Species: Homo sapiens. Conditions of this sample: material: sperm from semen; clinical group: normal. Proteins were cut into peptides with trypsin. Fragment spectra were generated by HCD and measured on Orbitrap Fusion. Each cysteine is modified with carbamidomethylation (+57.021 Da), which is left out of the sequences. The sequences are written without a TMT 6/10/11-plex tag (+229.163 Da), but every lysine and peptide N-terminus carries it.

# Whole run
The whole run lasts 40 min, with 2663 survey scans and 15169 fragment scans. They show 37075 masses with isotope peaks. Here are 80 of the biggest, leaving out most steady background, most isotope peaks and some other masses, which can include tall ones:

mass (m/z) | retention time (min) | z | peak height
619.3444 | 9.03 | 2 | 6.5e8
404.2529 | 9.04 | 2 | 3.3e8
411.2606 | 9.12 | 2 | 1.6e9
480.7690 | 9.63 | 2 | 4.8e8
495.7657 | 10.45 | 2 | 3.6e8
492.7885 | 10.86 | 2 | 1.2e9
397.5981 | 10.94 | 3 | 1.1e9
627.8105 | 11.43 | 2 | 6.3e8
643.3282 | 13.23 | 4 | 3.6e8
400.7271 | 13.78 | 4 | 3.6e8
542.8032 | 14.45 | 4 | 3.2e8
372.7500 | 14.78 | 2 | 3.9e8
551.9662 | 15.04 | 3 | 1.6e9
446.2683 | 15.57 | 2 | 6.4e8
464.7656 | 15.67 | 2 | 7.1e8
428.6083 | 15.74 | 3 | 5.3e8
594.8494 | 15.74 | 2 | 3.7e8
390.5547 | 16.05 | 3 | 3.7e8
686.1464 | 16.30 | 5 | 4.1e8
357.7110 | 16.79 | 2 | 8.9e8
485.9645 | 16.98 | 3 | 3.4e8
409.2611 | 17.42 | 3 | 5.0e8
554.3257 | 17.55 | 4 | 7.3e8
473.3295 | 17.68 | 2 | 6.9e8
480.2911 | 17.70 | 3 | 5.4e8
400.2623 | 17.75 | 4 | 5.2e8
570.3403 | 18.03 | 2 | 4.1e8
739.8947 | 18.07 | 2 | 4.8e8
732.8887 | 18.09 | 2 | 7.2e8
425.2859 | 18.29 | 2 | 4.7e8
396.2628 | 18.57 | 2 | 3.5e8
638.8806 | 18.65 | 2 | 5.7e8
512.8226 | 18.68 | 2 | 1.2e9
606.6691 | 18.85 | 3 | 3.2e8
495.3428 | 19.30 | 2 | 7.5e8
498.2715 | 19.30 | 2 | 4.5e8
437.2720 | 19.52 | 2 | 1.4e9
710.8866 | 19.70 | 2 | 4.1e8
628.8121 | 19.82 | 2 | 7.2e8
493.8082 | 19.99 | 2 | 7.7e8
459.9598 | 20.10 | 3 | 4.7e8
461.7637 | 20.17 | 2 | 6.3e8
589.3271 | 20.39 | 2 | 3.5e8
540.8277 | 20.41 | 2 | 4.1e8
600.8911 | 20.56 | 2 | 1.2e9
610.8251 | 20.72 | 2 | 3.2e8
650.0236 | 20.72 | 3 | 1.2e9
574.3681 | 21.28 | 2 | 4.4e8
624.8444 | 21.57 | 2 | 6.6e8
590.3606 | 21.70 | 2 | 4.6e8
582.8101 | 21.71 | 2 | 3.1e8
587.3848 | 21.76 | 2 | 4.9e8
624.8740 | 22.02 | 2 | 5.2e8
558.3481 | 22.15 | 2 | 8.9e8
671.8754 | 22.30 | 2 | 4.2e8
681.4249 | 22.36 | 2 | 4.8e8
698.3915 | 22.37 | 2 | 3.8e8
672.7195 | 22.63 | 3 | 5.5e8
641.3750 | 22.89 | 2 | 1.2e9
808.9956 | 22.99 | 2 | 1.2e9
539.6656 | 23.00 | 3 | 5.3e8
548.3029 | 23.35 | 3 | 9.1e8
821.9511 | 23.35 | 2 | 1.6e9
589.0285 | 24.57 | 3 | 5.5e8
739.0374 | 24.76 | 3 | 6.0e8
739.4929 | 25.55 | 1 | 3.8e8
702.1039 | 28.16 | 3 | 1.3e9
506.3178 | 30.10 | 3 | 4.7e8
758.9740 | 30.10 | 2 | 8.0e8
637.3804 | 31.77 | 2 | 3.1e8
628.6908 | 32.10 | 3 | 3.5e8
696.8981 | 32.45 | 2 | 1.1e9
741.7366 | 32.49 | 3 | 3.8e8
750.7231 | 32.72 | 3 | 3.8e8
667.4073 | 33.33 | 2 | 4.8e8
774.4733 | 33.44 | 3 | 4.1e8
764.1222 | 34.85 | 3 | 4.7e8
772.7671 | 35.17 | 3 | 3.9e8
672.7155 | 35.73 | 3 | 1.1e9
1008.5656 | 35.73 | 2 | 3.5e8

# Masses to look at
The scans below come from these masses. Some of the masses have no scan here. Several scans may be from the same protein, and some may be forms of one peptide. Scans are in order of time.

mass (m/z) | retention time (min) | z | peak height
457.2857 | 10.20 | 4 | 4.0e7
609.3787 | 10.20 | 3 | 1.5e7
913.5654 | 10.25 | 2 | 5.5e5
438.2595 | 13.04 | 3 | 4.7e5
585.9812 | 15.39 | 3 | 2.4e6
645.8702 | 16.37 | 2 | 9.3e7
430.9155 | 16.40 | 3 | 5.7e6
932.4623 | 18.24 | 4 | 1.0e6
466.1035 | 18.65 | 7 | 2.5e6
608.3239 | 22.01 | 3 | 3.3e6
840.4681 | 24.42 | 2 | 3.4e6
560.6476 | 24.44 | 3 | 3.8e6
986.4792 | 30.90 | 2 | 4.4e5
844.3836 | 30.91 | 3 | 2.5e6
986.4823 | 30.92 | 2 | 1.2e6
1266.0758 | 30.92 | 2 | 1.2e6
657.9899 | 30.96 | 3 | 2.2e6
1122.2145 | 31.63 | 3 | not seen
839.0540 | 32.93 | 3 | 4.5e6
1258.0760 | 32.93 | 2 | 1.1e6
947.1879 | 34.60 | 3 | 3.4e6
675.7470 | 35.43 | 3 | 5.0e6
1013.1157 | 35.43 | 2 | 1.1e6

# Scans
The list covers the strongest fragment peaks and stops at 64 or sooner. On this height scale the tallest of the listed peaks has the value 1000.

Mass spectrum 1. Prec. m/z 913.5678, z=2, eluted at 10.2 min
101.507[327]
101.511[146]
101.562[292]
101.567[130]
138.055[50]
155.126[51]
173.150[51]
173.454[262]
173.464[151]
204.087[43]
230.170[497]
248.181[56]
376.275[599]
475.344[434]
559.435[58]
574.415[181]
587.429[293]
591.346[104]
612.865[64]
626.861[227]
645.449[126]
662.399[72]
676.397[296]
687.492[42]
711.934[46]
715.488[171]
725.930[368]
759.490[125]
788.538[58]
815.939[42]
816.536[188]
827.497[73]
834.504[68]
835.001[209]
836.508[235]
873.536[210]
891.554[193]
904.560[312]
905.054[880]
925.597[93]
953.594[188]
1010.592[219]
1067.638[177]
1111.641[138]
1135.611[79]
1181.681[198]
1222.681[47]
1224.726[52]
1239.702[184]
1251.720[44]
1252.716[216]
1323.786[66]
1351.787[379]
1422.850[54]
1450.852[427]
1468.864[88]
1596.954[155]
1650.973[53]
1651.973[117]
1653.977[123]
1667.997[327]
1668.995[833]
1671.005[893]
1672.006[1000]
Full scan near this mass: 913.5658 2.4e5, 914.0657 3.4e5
Likeliest peptide: KQTHNNAVVK
Estimated probability: 0.99
Peak labels:
intact tag: 230.170
y1: 376.275
y2: 475.344
a1: 559.435
y3: 574.415
b1: 587.429
b6++: 591.346
b7++: 626.861
y4: 645.449
b8++: 676.397
a2: 687.492
b2: 715.488
b9++: 725.930
y5: 759.490
a3: 788.538
b3: 816.536
y6: 873.536
precursor-H2O++: 904.560
precursor-NH3++: 905.054
a4: 925.597
b4: 953.594
y7: 1010.592
b5: 1067.638
y8: 1111.641
b6: 1181.681
y9-NH3: 1222.681
a7: 1224.726
y9: 1239.702
b7: 1252.716
a8: 1323.786
b8: 1351.787
a9: 1422.850
b9: 1450.852

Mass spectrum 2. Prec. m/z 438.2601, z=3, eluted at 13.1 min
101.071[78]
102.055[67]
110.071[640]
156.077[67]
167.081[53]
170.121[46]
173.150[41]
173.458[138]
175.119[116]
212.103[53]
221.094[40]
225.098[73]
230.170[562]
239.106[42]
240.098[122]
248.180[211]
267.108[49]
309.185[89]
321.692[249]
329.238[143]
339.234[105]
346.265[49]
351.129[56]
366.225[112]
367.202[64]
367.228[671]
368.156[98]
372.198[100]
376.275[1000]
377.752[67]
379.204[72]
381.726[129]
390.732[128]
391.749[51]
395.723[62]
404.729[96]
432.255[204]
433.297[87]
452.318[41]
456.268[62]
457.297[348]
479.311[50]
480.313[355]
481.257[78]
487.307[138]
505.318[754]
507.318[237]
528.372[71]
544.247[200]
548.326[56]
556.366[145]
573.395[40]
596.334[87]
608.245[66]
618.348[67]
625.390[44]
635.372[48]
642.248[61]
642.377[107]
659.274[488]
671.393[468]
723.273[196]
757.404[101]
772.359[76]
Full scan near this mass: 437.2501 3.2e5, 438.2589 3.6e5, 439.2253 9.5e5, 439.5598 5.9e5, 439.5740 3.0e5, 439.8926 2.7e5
Likeliest peptide: VQVN(+0.98)HEK
Estimated probability: 0.99
Peak labels:
Q immonium: 101.071
E immonium: 102.055
H immonium: 110.071
intact tag: 230.170
int. HE: 267.108
y3++: 321.692
b1: 329.238
y1: 376.275
y4++: 379.204
b5-H2O++: 395.723
b5++: 404.729
precursor-H2O+++: 432.255
b2: 457.297
y2-H2O: 487.307
y2: 505.318
a3: 528.372
b3: 556.366
y3: 642.377
b4: 671.393
y4: 757.404

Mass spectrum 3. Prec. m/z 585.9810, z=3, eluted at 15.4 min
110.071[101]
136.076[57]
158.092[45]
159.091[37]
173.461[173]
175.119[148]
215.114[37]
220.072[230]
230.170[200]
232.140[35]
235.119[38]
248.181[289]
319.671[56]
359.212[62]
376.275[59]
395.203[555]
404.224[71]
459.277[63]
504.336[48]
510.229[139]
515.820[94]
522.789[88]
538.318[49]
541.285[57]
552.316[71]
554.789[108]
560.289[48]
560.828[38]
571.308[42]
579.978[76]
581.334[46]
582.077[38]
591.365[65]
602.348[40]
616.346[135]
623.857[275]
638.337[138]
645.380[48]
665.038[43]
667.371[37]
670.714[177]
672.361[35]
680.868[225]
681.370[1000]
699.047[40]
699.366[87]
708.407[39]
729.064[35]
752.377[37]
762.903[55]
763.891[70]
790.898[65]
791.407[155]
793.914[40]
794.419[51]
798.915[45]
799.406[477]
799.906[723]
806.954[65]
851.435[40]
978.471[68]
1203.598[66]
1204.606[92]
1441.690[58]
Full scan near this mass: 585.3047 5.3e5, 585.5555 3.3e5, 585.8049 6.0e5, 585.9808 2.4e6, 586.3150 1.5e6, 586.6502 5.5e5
Likeliest peptide: ENSLKTDDYGR
Estimated probability: 0.99
Peak labels:
Y immonium: 136.076
y1-NH3: 158.092
y1: 175.119
y2-NH3: 215.114
intact tag: 230.170
y2: 232.140
b1: 359.212
y3: 395.203
y4: 510.229
b5++: 515.820
b3: 560.289
precursor-H2O+++: 579.978
b7++: 623.857
b8-H2O++: 672.361
b8++: 681.370
y10++: 699.366
b9++: 762.903
b10++: 791.407

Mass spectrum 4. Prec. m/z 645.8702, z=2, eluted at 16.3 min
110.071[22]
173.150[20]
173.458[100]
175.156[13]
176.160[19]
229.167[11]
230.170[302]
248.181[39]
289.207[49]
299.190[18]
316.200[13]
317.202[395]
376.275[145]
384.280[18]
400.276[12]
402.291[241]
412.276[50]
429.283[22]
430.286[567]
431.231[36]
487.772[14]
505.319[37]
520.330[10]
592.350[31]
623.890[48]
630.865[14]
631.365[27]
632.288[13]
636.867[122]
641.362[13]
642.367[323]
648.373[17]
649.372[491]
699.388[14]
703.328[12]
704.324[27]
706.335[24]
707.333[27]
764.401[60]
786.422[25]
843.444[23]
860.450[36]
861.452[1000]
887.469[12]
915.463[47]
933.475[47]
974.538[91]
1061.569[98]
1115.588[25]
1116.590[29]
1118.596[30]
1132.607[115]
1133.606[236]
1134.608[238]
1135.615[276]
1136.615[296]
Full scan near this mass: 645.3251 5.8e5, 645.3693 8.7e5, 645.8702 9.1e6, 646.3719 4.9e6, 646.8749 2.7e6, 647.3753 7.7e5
Likeliest peptide: SIPDGSEK
Estimated probability: 0.99
Peak labels:
intact tag: 230.170
a1: 289.207
b1: 317.202
y1: 376.275
a2: 402.291
b2-H2O: 412.276
b2: 430.286
y6++: 431.231
y7++: 487.772
y2: 505.319
y3: 592.350
y4-H2O: 631.365
precursor-H2O++: 636.867
b4: 642.367
y4: 649.372
b5: 699.388
y5: 764.401
b6: 786.422
y6-H2O: 843.444
y6: 861.452
a7: 887.469
b7: 915.463
y7: 974.538

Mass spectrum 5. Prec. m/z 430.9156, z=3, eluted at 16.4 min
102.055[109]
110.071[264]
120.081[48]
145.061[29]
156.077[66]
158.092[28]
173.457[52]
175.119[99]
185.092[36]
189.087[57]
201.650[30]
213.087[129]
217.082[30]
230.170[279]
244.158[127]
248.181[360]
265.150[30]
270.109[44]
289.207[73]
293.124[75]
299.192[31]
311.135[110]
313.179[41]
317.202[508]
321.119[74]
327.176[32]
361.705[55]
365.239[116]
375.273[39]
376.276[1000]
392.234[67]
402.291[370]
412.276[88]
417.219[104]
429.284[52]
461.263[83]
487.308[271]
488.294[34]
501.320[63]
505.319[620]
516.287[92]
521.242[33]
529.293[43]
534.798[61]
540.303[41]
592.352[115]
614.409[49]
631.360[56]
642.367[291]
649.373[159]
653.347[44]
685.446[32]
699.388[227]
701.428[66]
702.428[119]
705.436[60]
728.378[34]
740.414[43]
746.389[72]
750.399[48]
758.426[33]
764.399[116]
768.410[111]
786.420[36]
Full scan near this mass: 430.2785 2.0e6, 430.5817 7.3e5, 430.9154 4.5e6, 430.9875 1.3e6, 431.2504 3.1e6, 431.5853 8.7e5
The same neutral mass as scan 4, in a different charge state and at about the same time. The peaks in common include scan 4's b4, b5, b6, y1, y2, y3, y4 and y5.
Likeliest peptide: SIPDGSEK
Estimated probability: 0.99
Peak labels:
E immonium: 102.055
int. GS: 145.061
int. PD-CO: 185.092
int. SE-CO: 189.087
int. PD: 213.087
int. SE: 217.082
intact tag: 230.170
y2-H2O++: 244.158
int. PDG: 270.109
a1: 289.207
b1: 317.202
y1: 376.276
a2: 402.291
b2-H2O: 412.276
y2-H2O: 487.308
y2-NH3: 488.294
y2: 505.319
y3: 592.352
y4-H2O: 631.360
b4: 642.367
y4: 649.373
b5: 699.388
y5-H2O: 746.389
a6: 758.426
y5: 764.399
b6-H2O: 768.410
b6: 786.420

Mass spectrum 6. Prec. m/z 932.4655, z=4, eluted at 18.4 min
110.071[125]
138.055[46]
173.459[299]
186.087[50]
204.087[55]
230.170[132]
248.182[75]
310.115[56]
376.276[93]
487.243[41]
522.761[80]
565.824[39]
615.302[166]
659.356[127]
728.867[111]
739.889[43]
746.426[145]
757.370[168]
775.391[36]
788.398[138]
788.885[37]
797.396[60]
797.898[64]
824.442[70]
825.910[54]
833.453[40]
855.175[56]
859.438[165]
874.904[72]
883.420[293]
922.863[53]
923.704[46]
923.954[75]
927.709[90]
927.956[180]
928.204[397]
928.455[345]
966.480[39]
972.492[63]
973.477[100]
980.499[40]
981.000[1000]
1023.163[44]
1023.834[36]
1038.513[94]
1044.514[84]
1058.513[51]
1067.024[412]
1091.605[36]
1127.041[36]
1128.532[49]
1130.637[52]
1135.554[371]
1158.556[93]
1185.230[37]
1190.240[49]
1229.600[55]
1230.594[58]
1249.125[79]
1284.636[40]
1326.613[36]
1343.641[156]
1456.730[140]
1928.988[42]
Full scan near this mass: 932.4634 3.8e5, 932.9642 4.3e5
Likeliest peptide: ISNDEANANANLHGDPSENYRGPQVSPGSEK with an M+1 precursor
Estimated probability: 0.99
Peak labels:
H immonium: 110.071
int. AN: 186.087
intact tag: 230.170
int. HGD: 310.115
y1: 376.276
b4: 659.356
y5: 746.426
y19+++: 757.370
b5: 788.398
b13-NH3++: 788.885
b13++: 797.396
b13++ iso1: 797.898
y13++: 824.442
b14++: 825.910
y6: 833.453
b6: 859.438
b15-NH3++: 874.904
b15++: 883.420
y15-NH3++: 923.954
precursor-H2O++++: 927.709
precursor-NH3++++: 927.956
precursor-NH3++++ iso1: 928.204
precursor-NH3++++ iso2: 928.455
y16-NH3++: 972.492
b7: 973.477
y16++: 981.000
y27+++: 1023.163
y17++: 1038.513
b8: 1044.514
y18-NH3++: 1058.513
y18++: 1067.024
y19-NH3++: 1127.041
y30+++: 1128.532
y19++: 1135.554
b9: 1158.556
b10: 1229.600
b10 iso1: 1230.594
y21++: 1249.125
y22++: 1284.636
b11-NH3: 1326.613
b11: 1343.641
b12: 1456.730

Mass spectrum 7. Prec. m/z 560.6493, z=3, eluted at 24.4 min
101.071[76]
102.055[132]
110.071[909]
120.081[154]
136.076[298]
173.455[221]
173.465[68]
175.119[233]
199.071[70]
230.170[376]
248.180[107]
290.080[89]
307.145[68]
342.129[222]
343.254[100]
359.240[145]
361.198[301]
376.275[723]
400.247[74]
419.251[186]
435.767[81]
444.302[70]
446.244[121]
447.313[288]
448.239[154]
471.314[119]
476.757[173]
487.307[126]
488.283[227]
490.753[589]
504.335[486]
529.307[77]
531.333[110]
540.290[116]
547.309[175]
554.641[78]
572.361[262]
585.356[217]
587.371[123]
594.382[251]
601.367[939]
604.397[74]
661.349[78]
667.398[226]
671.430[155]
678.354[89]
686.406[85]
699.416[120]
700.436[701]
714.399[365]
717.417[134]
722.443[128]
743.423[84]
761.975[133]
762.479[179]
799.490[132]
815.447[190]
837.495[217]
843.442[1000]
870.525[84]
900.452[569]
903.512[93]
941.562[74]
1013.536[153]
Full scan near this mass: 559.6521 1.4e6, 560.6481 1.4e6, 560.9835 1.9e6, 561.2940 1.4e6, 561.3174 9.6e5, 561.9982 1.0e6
Likeliest peptide: LQNEEHVIEALR
Estimated probability: 0.99
Peak labels:
Q immonium: 101.071
E immonium: 102.055
H immonium: 110.071
y1: 175.119
intact tag: 230.170
b1: 343.254
y3: 359.240
y7++: 419.251
b2: 471.314
y4: 488.283
b6++: 490.753
b7++: 540.290
precursor-H2O+++: 554.641
b3: 585.356
y5: 601.367
b9++: 661.349
a4: 686.406
y6: 700.436
b4: 714.399
a5: 815.447
y7: 837.495
b5: 843.442

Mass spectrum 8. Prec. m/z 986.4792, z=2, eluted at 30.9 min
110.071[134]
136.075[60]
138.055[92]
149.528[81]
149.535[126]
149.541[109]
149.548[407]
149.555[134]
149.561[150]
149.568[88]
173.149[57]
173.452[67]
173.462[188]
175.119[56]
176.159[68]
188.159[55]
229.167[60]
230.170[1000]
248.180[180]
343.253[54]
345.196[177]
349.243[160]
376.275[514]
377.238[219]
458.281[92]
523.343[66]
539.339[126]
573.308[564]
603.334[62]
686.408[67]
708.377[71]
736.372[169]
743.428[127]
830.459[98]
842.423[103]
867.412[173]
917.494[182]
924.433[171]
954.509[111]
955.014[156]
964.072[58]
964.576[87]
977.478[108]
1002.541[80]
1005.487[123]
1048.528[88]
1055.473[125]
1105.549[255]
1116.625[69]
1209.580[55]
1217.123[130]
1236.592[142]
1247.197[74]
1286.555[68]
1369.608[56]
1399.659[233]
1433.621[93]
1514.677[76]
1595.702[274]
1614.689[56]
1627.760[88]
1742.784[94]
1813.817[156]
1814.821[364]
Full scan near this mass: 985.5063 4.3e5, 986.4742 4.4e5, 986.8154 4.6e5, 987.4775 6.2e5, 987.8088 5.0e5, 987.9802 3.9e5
Likeliest peptide: FPECGFYGMYDK
Estimated probability: 0.95
Peak labels:
Y immonium: 136.075
intact tag: 230.170
a1: 349.243
y1: 376.275
b1: 377.238
b3: 603.334
y5: 842.423
y6: 1005.487
y8: 1209.580
y9: 1369.608
y11: 1595.702

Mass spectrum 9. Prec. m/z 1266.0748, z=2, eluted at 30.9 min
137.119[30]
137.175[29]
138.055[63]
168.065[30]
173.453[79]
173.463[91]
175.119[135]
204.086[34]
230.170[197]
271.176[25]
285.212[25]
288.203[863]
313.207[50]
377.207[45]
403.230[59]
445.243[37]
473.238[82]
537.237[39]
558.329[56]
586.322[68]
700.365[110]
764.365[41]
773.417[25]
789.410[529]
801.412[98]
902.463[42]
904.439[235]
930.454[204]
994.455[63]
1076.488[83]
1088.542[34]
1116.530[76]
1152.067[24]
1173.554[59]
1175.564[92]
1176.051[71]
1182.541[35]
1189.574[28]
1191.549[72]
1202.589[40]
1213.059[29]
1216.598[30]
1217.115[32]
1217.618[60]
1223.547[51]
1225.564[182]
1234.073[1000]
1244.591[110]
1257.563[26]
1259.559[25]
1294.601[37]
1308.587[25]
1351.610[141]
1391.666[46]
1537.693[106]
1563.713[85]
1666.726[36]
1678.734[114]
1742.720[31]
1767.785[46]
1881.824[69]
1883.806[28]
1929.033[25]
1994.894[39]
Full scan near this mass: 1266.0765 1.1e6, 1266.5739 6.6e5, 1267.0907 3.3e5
Likeliest peptide: M(+15.99)CINTEWGAFGDDGSLEDIR
Estimated probability: 0.99
Peak labels:
y1: 175.119
intact tag: 230.170
y2-NH3: 271.176
y2: 288.203
b1: 377.207
y3: 403.230
b2-CH4SO: 473.238
b2: 537.237
b3-CH4SO: 586.322
b4-CH4SO: 700.365
b4: 764.365
y7: 789.410
b5-CH4SO: 801.412
y8: 904.439
b6-CH4SO: 930.454
b6: 994.455
y10: 1076.488
b7-CH4SO: 1116.530
b8-CH4SO: 1173.554
y11: 1223.547
precursor-CH4SO++: 1234.073
b9-CH4SO: 1244.591
precursor-NH3++: 1257.563
y12: 1294.601
b9: 1308.587
y13: 1351.610
b10-CH4SO: 1391.666
y14: 1537.693
b12-CH4SO: 1563.713
y15: 1666.726
b13-CH4SO: 1678.734
b13: 1742.720
y16: 1767.785
y17: 1881.824
y18: 1994.894

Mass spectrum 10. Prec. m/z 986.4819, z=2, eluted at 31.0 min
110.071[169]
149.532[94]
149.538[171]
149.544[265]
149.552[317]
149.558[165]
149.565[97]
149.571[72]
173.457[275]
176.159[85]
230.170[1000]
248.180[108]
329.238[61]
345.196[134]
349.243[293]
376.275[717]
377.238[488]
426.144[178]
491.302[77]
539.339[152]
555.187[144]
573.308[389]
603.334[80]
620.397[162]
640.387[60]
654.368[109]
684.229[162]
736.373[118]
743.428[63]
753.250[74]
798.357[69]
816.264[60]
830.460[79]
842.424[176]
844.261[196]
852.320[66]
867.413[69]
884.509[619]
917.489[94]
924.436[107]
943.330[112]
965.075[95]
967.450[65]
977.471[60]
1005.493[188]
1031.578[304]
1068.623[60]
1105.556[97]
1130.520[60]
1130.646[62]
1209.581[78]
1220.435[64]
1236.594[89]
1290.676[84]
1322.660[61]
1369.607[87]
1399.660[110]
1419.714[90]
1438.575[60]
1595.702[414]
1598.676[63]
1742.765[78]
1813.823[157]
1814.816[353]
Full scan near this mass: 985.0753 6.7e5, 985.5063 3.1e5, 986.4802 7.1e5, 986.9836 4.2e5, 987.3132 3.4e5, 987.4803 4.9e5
Same precursor as scan 8 and at about the same time. The peaks in common include that scan's b1, b3, y1, y5, y6, y8, y9 and y11.
Likeliest peptide: FPECGFYGMYDK
Estimated probability: 0.90
Peak labels:
intact tag: 230.170
a1: 349.243
y1: 376.275
b1: 377.238
y2: 491.302
b3: 603.334
y3: 654.368
y11++: 798.357
y5: 842.424
b6: 967.450
precursor-H2O++: 977.471
y6: 1005.493
b7: 1130.520
y8: 1209.581
y9: 1369.607
y11: 1595.702

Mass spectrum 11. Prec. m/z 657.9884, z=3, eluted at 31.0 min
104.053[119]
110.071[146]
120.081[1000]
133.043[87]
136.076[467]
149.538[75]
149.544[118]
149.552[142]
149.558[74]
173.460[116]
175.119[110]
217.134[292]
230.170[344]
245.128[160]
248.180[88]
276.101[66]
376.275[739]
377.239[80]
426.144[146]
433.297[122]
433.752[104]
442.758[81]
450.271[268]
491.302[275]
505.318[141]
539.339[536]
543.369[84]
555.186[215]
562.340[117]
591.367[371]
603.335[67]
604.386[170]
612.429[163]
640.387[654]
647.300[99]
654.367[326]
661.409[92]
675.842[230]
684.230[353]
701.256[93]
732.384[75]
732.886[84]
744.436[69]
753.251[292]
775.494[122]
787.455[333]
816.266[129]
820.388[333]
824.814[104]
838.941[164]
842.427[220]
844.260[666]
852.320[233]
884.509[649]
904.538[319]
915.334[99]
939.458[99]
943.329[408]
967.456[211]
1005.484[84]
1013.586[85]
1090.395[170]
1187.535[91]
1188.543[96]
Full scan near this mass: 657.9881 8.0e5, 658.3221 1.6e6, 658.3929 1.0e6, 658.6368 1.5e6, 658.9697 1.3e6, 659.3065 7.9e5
Same neutral mass as scan 8, in a different charge state and at about the same time. Shared peaks include that scan's b1, b3, y1, y5 and y6.
Likeliest peptide: FPECGFYGMYDK
Estimated probability: 0.99
Peak labels:
M immonium: 104.053
F immonium: 120.081
C(cam) immonium: 133.043
Y immonium: 136.076
intact tag: 230.170
y1: 376.275
b1: 377.239
y2: 491.302
b3: 603.335
y3: 654.367
b5: 820.388
y5: 842.427
a6: 939.458
b6: 967.456
y6: 1005.484
b8: 1187.535
b8 iso1: 1188.543

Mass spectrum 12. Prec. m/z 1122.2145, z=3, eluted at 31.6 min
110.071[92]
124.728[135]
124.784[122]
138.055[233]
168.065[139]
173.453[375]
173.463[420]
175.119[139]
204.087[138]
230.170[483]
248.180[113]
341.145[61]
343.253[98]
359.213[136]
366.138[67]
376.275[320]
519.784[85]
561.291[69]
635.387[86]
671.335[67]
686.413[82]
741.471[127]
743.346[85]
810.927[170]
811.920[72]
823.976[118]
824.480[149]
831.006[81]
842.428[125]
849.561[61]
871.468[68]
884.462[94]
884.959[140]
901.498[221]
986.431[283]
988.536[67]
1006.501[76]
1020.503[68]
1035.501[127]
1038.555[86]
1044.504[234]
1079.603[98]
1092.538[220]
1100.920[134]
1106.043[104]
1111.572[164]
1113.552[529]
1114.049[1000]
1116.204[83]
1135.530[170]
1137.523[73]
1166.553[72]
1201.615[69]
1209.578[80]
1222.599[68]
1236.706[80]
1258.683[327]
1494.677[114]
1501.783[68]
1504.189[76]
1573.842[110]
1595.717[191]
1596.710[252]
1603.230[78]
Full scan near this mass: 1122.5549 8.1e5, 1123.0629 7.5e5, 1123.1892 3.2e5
Likeliest peptide: EMACSIVDQKFPECGFYGMYDK with an M+2 precursor
Estimated probability: 0.90
Peak labels:
intact tag: 230.170
b1: 359.213
y1: 376.275
b3: 561.291
b10++: 810.927
y5: 842.428
b11++: 884.462
b11++ iso1: 884.959
b7: 1020.503
b15++: 1106.043
b8: 1135.530
y8: 1209.578
y11: 1595.717
y11 iso1: 1596.710

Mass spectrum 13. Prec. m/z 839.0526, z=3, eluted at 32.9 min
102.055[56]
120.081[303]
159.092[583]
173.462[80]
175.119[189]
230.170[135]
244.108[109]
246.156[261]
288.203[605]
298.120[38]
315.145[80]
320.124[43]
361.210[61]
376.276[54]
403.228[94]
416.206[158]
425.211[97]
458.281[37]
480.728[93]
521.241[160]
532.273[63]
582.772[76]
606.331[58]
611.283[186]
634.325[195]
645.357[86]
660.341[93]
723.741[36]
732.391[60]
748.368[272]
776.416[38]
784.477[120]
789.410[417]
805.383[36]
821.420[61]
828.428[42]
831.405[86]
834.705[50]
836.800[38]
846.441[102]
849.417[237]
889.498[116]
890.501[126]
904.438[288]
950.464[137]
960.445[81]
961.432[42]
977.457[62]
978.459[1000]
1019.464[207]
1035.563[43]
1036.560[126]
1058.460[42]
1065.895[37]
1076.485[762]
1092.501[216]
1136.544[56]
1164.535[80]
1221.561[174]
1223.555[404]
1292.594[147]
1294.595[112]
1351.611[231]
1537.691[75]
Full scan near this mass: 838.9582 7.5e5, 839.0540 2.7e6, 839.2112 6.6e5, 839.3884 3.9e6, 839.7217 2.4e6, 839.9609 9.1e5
Against scan 9, this peptide measures about 16.00 Da lighter. Shared peaks include scan 9's y3, y7, y8, y10, y11, y12, y13 and y14. Shifted by that mass: scan 9's b1 to 361.210, b2 to 521.241, b4 to 748.368, b6 to 978.459, b9 to 1292.594.
Likeliest peptide: MCINTEWGAFGDDGSLEDIR
Estimated probability: 0.99
Peak labels:
E immonium: 102.055
F immonium: 120.081
W immonium: 159.092
y1: 175.119
intact tag: 230.170
int. WG: 244.108
y2: 288.203
int. WGA: 315.145
int. FGD: 320.124
b1: 361.210
y3: 403.228
b2: 521.241
y4: 532.273
a3: 606.331
b3: 634.325
y5: 645.357
y6: 732.391
b4: 748.368
y7: 789.410
a5: 821.420
b5-H2O: 831.405
b5: 849.417
y8: 904.438
a6: 950.464
b6-H2O: 960.445
b6-NH3: 961.432
b6: 978.459
y9: 1019.464
y10: 1076.485
a7: 1136.544
b7: 1164.535
b8: 1221.561
y11: 1223.555
b9: 1292.594
y12: 1294.595
y13: 1351.611
y14: 1537.691

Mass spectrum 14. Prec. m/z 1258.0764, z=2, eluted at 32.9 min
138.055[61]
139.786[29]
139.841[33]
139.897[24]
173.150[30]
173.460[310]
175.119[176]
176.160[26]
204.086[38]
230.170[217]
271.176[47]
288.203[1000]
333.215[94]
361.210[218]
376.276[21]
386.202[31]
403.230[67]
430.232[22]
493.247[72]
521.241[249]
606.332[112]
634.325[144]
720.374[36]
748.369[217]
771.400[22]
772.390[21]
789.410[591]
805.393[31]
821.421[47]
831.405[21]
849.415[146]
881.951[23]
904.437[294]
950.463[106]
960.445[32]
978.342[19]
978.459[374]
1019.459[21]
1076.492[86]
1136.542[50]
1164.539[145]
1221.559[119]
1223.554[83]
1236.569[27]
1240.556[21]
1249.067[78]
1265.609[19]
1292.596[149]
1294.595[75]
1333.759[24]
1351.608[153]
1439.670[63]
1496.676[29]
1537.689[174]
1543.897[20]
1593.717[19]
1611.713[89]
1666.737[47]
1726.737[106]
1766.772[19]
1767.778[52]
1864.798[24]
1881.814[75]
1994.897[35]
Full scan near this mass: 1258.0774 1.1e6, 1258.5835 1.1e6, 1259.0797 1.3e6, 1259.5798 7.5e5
Same neutral mass as scan 13, in a different charge state and at about the same time. Recurring here: scan 13's y7, y8, y9, y10, y11, y12, y13 and y14.
Likeliest peptide: MCINTEWGAFGDDGSLEDIR
Estimated probability: 0.99
Peak labels:
y1: 175.119
intact tag: 230.170
y2-NH3: 271.176
y2: 288.203
a1: 333.215
b1: 361.210
y3-NH3: 386.202
y3: 403.230
a2: 493.247
b2: 521.241
a3: 606.332
b3: 634.325
a4: 720.374
b4: 748.369
y7-H2O: 771.400
y7-NH3: 772.390
y7: 789.410
a5: 821.421
b5-H2O: 831.405
b5: 849.415
y8: 904.437
a6: 950.463
b6-H2O: 960.445
b6: 978.459
y9: 1019.459
y10: 1076.492
a7: 1136.542
b7: 1164.539
b8: 1221.559
y11: 1223.554
precursor-H2O++: 1249.067
b9: 1292.596
y12: 1294.595
y13: 1351.608
b10: 1439.670
b11: 1496.676
y14: 1537.689
b12: 1611.713
y15: 1666.737
b13: 1726.737
y16: 1767.778
y17-NH3: 1864.798
y17: 1881.814
y18: 1994.897

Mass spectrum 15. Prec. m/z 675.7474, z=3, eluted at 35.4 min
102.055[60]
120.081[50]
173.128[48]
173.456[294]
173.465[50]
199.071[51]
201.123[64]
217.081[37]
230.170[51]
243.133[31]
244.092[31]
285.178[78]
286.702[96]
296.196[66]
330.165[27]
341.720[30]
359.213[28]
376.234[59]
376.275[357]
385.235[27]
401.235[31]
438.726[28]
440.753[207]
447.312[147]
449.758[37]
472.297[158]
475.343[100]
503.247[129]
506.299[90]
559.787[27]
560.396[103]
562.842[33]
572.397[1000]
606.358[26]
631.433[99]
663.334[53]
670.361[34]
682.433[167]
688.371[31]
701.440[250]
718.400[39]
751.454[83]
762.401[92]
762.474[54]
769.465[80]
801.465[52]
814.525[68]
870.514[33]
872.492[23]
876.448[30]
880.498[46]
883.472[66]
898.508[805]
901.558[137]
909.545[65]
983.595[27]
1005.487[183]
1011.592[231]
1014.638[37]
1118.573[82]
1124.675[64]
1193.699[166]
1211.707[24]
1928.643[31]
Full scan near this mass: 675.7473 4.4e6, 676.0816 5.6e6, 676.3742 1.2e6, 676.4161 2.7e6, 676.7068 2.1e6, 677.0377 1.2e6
Likeliest peptide: EIPLSEILSLEPVK
Estimated probability: 0.99
Peak labels:
E immonium: 102.055
int. LS-CO: 173.128
int. SE-H2O: 199.071
int. LS: 201.123
int. SE: 217.081
intact tag: 230.170
int. EI: 243.133
y3++: 286.702
int. LSE: 330.165
b1: 359.213
y1: 376.275
b2: 472.297
y2: 475.343
y3: 572.397
b4: 682.433
y4: 701.440
b5-H2O: 751.454
b5: 769.465
y5: 814.525
a6: 870.514
b6-H2O: 880.498
b6: 898.508
y6: 901.558
a7: 983.595
b7: 1011.592
y7: 1014.638
b8: 1124.675
b9-H2O: 1193.699
b9: 1211.707
Further peaks fit a co-eluting peptide: TSMNVNEIFMAIAK, charge 3, m/z 676.38; its peaks: y2 447.312, y3 560.396, y4 631.433, b4 663.334, b5 762.401, y5 762.474, b6 876.448, y6 909.545, b7 1005.487, b8 1118.573

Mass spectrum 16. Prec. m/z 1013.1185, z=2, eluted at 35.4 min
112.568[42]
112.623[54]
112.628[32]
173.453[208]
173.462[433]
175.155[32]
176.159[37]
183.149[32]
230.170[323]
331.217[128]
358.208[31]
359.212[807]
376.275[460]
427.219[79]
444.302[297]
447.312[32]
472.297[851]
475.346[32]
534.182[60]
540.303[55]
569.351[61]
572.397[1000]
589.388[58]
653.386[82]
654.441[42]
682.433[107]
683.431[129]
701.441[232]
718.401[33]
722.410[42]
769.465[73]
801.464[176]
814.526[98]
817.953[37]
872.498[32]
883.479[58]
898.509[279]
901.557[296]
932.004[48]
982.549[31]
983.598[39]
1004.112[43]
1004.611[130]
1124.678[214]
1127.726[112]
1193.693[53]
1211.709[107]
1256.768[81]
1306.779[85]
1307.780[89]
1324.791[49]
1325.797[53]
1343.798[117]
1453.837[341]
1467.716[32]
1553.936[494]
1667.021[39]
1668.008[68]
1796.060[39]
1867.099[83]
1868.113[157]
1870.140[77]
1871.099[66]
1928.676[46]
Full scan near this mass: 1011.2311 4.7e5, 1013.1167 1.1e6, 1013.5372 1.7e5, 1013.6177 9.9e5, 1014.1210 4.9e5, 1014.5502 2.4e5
The same neutral mass as scan 15, at another charge and at about the same time. Shared peaks include scan 15's b8, b9, y1, y2, y3, y4, y5 and y6.
Likeliest peptide: EIPLSEILSLEPVK
Estimated probability: 0.99
Peak labels:
intact tag: 230.170
a1: 331.217
b1: 359.212
y1: 376.275
int. PLSE: 427.219
a2: 444.302
b2: 472.297
y2: 475.346
int. PLSEI: 540.303
b3: 569.351
y3: 572.397
int. PLSEIL: 653.386
a4: 654.441
b4: 682.433
y4-H2O: 683.431
y4: 701.441
b5: 769.465
y5: 814.526
b6: 898.509
y6: 901.557
precursor-H2O++: 1004.112
precursor-NH3++: 1004.611
b8: 1124.678
y8: 1127.726
b9-H2O: 1193.693
b9: 1211.709
y9: 1256.768
b10-H2O: 1306.779
b10-H2O iso1: 1307.780
b10: 1324.791
y10-H2O: 1325.797
y10: 1343.798
b11: 1453.837
y12: 1553.936
y13: 1667.021

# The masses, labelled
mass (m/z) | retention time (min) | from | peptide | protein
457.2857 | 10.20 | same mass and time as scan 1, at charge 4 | KQTHNNAVVK | HK1
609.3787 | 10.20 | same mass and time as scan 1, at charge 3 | KQTHNNAVVK | HK1
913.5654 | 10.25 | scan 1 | KQTHNNAVVK | HK1
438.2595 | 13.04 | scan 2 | VQVN(+0.98)HEK | HK1
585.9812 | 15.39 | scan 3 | ENSLKTDDYGR | SPTAN1
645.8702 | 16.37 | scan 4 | SIPDGSEK | HK1
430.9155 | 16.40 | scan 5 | SIPDGSEK | HK1
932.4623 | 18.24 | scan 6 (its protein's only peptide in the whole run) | ISNDEANANANLHGDPSENYRGPQVSPGSEK with an M+1 precursor | SPACA7 (rests on one peptide)
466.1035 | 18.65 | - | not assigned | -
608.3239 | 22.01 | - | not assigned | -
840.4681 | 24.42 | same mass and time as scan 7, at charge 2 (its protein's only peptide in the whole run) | LQNEEHVIEALR | RPL10L (rests on one peptide)
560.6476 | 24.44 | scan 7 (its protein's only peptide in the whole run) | LQNEEHVIEALR | RPL10L (rests on one peptide)
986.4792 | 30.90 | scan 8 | FPECGFYGMYDK | PRKD1
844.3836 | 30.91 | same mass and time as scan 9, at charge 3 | M(+15.99)CINTEWGAFGDDGSLEDIR | HK1
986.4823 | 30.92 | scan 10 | FPECGFYGMYDK | PRKD1
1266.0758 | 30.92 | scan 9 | M(+15.99)CINTEWGAFGDDGSLEDIR | HK1
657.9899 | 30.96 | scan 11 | FPECGFYGMYDK | PRKD1
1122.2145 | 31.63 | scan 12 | EMACSIVDQKFPECGFYGMYDK with an M+2 precursor | PRKD1
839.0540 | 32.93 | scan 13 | MCINTEWGAFGDDGSLEDIR | HK1
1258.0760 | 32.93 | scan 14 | MCINTEWGAFGDDGSLEDIR | HK1
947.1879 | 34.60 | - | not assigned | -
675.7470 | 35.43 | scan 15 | EIPLSEILSLEPVK | PRKD1
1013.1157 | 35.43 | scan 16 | EIPLSEILSLEPVK | PRKD1

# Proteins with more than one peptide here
- Scans 1, 2, 4, 5, 9, 13 and 14: 4 peptides of Hexokinase-1 (HK1, P19367). These scans cover residues 70-77, 95-101, 255-274 and 501-510 of its 917 residues.
- Scans 8, 10, 11, 12, 15 and 16: 3 peptides of Serine/threonine-protein kinase D1 (PRKD1, Q15139). These scans cover residues 79-100 and 465-478 of its 912 residues.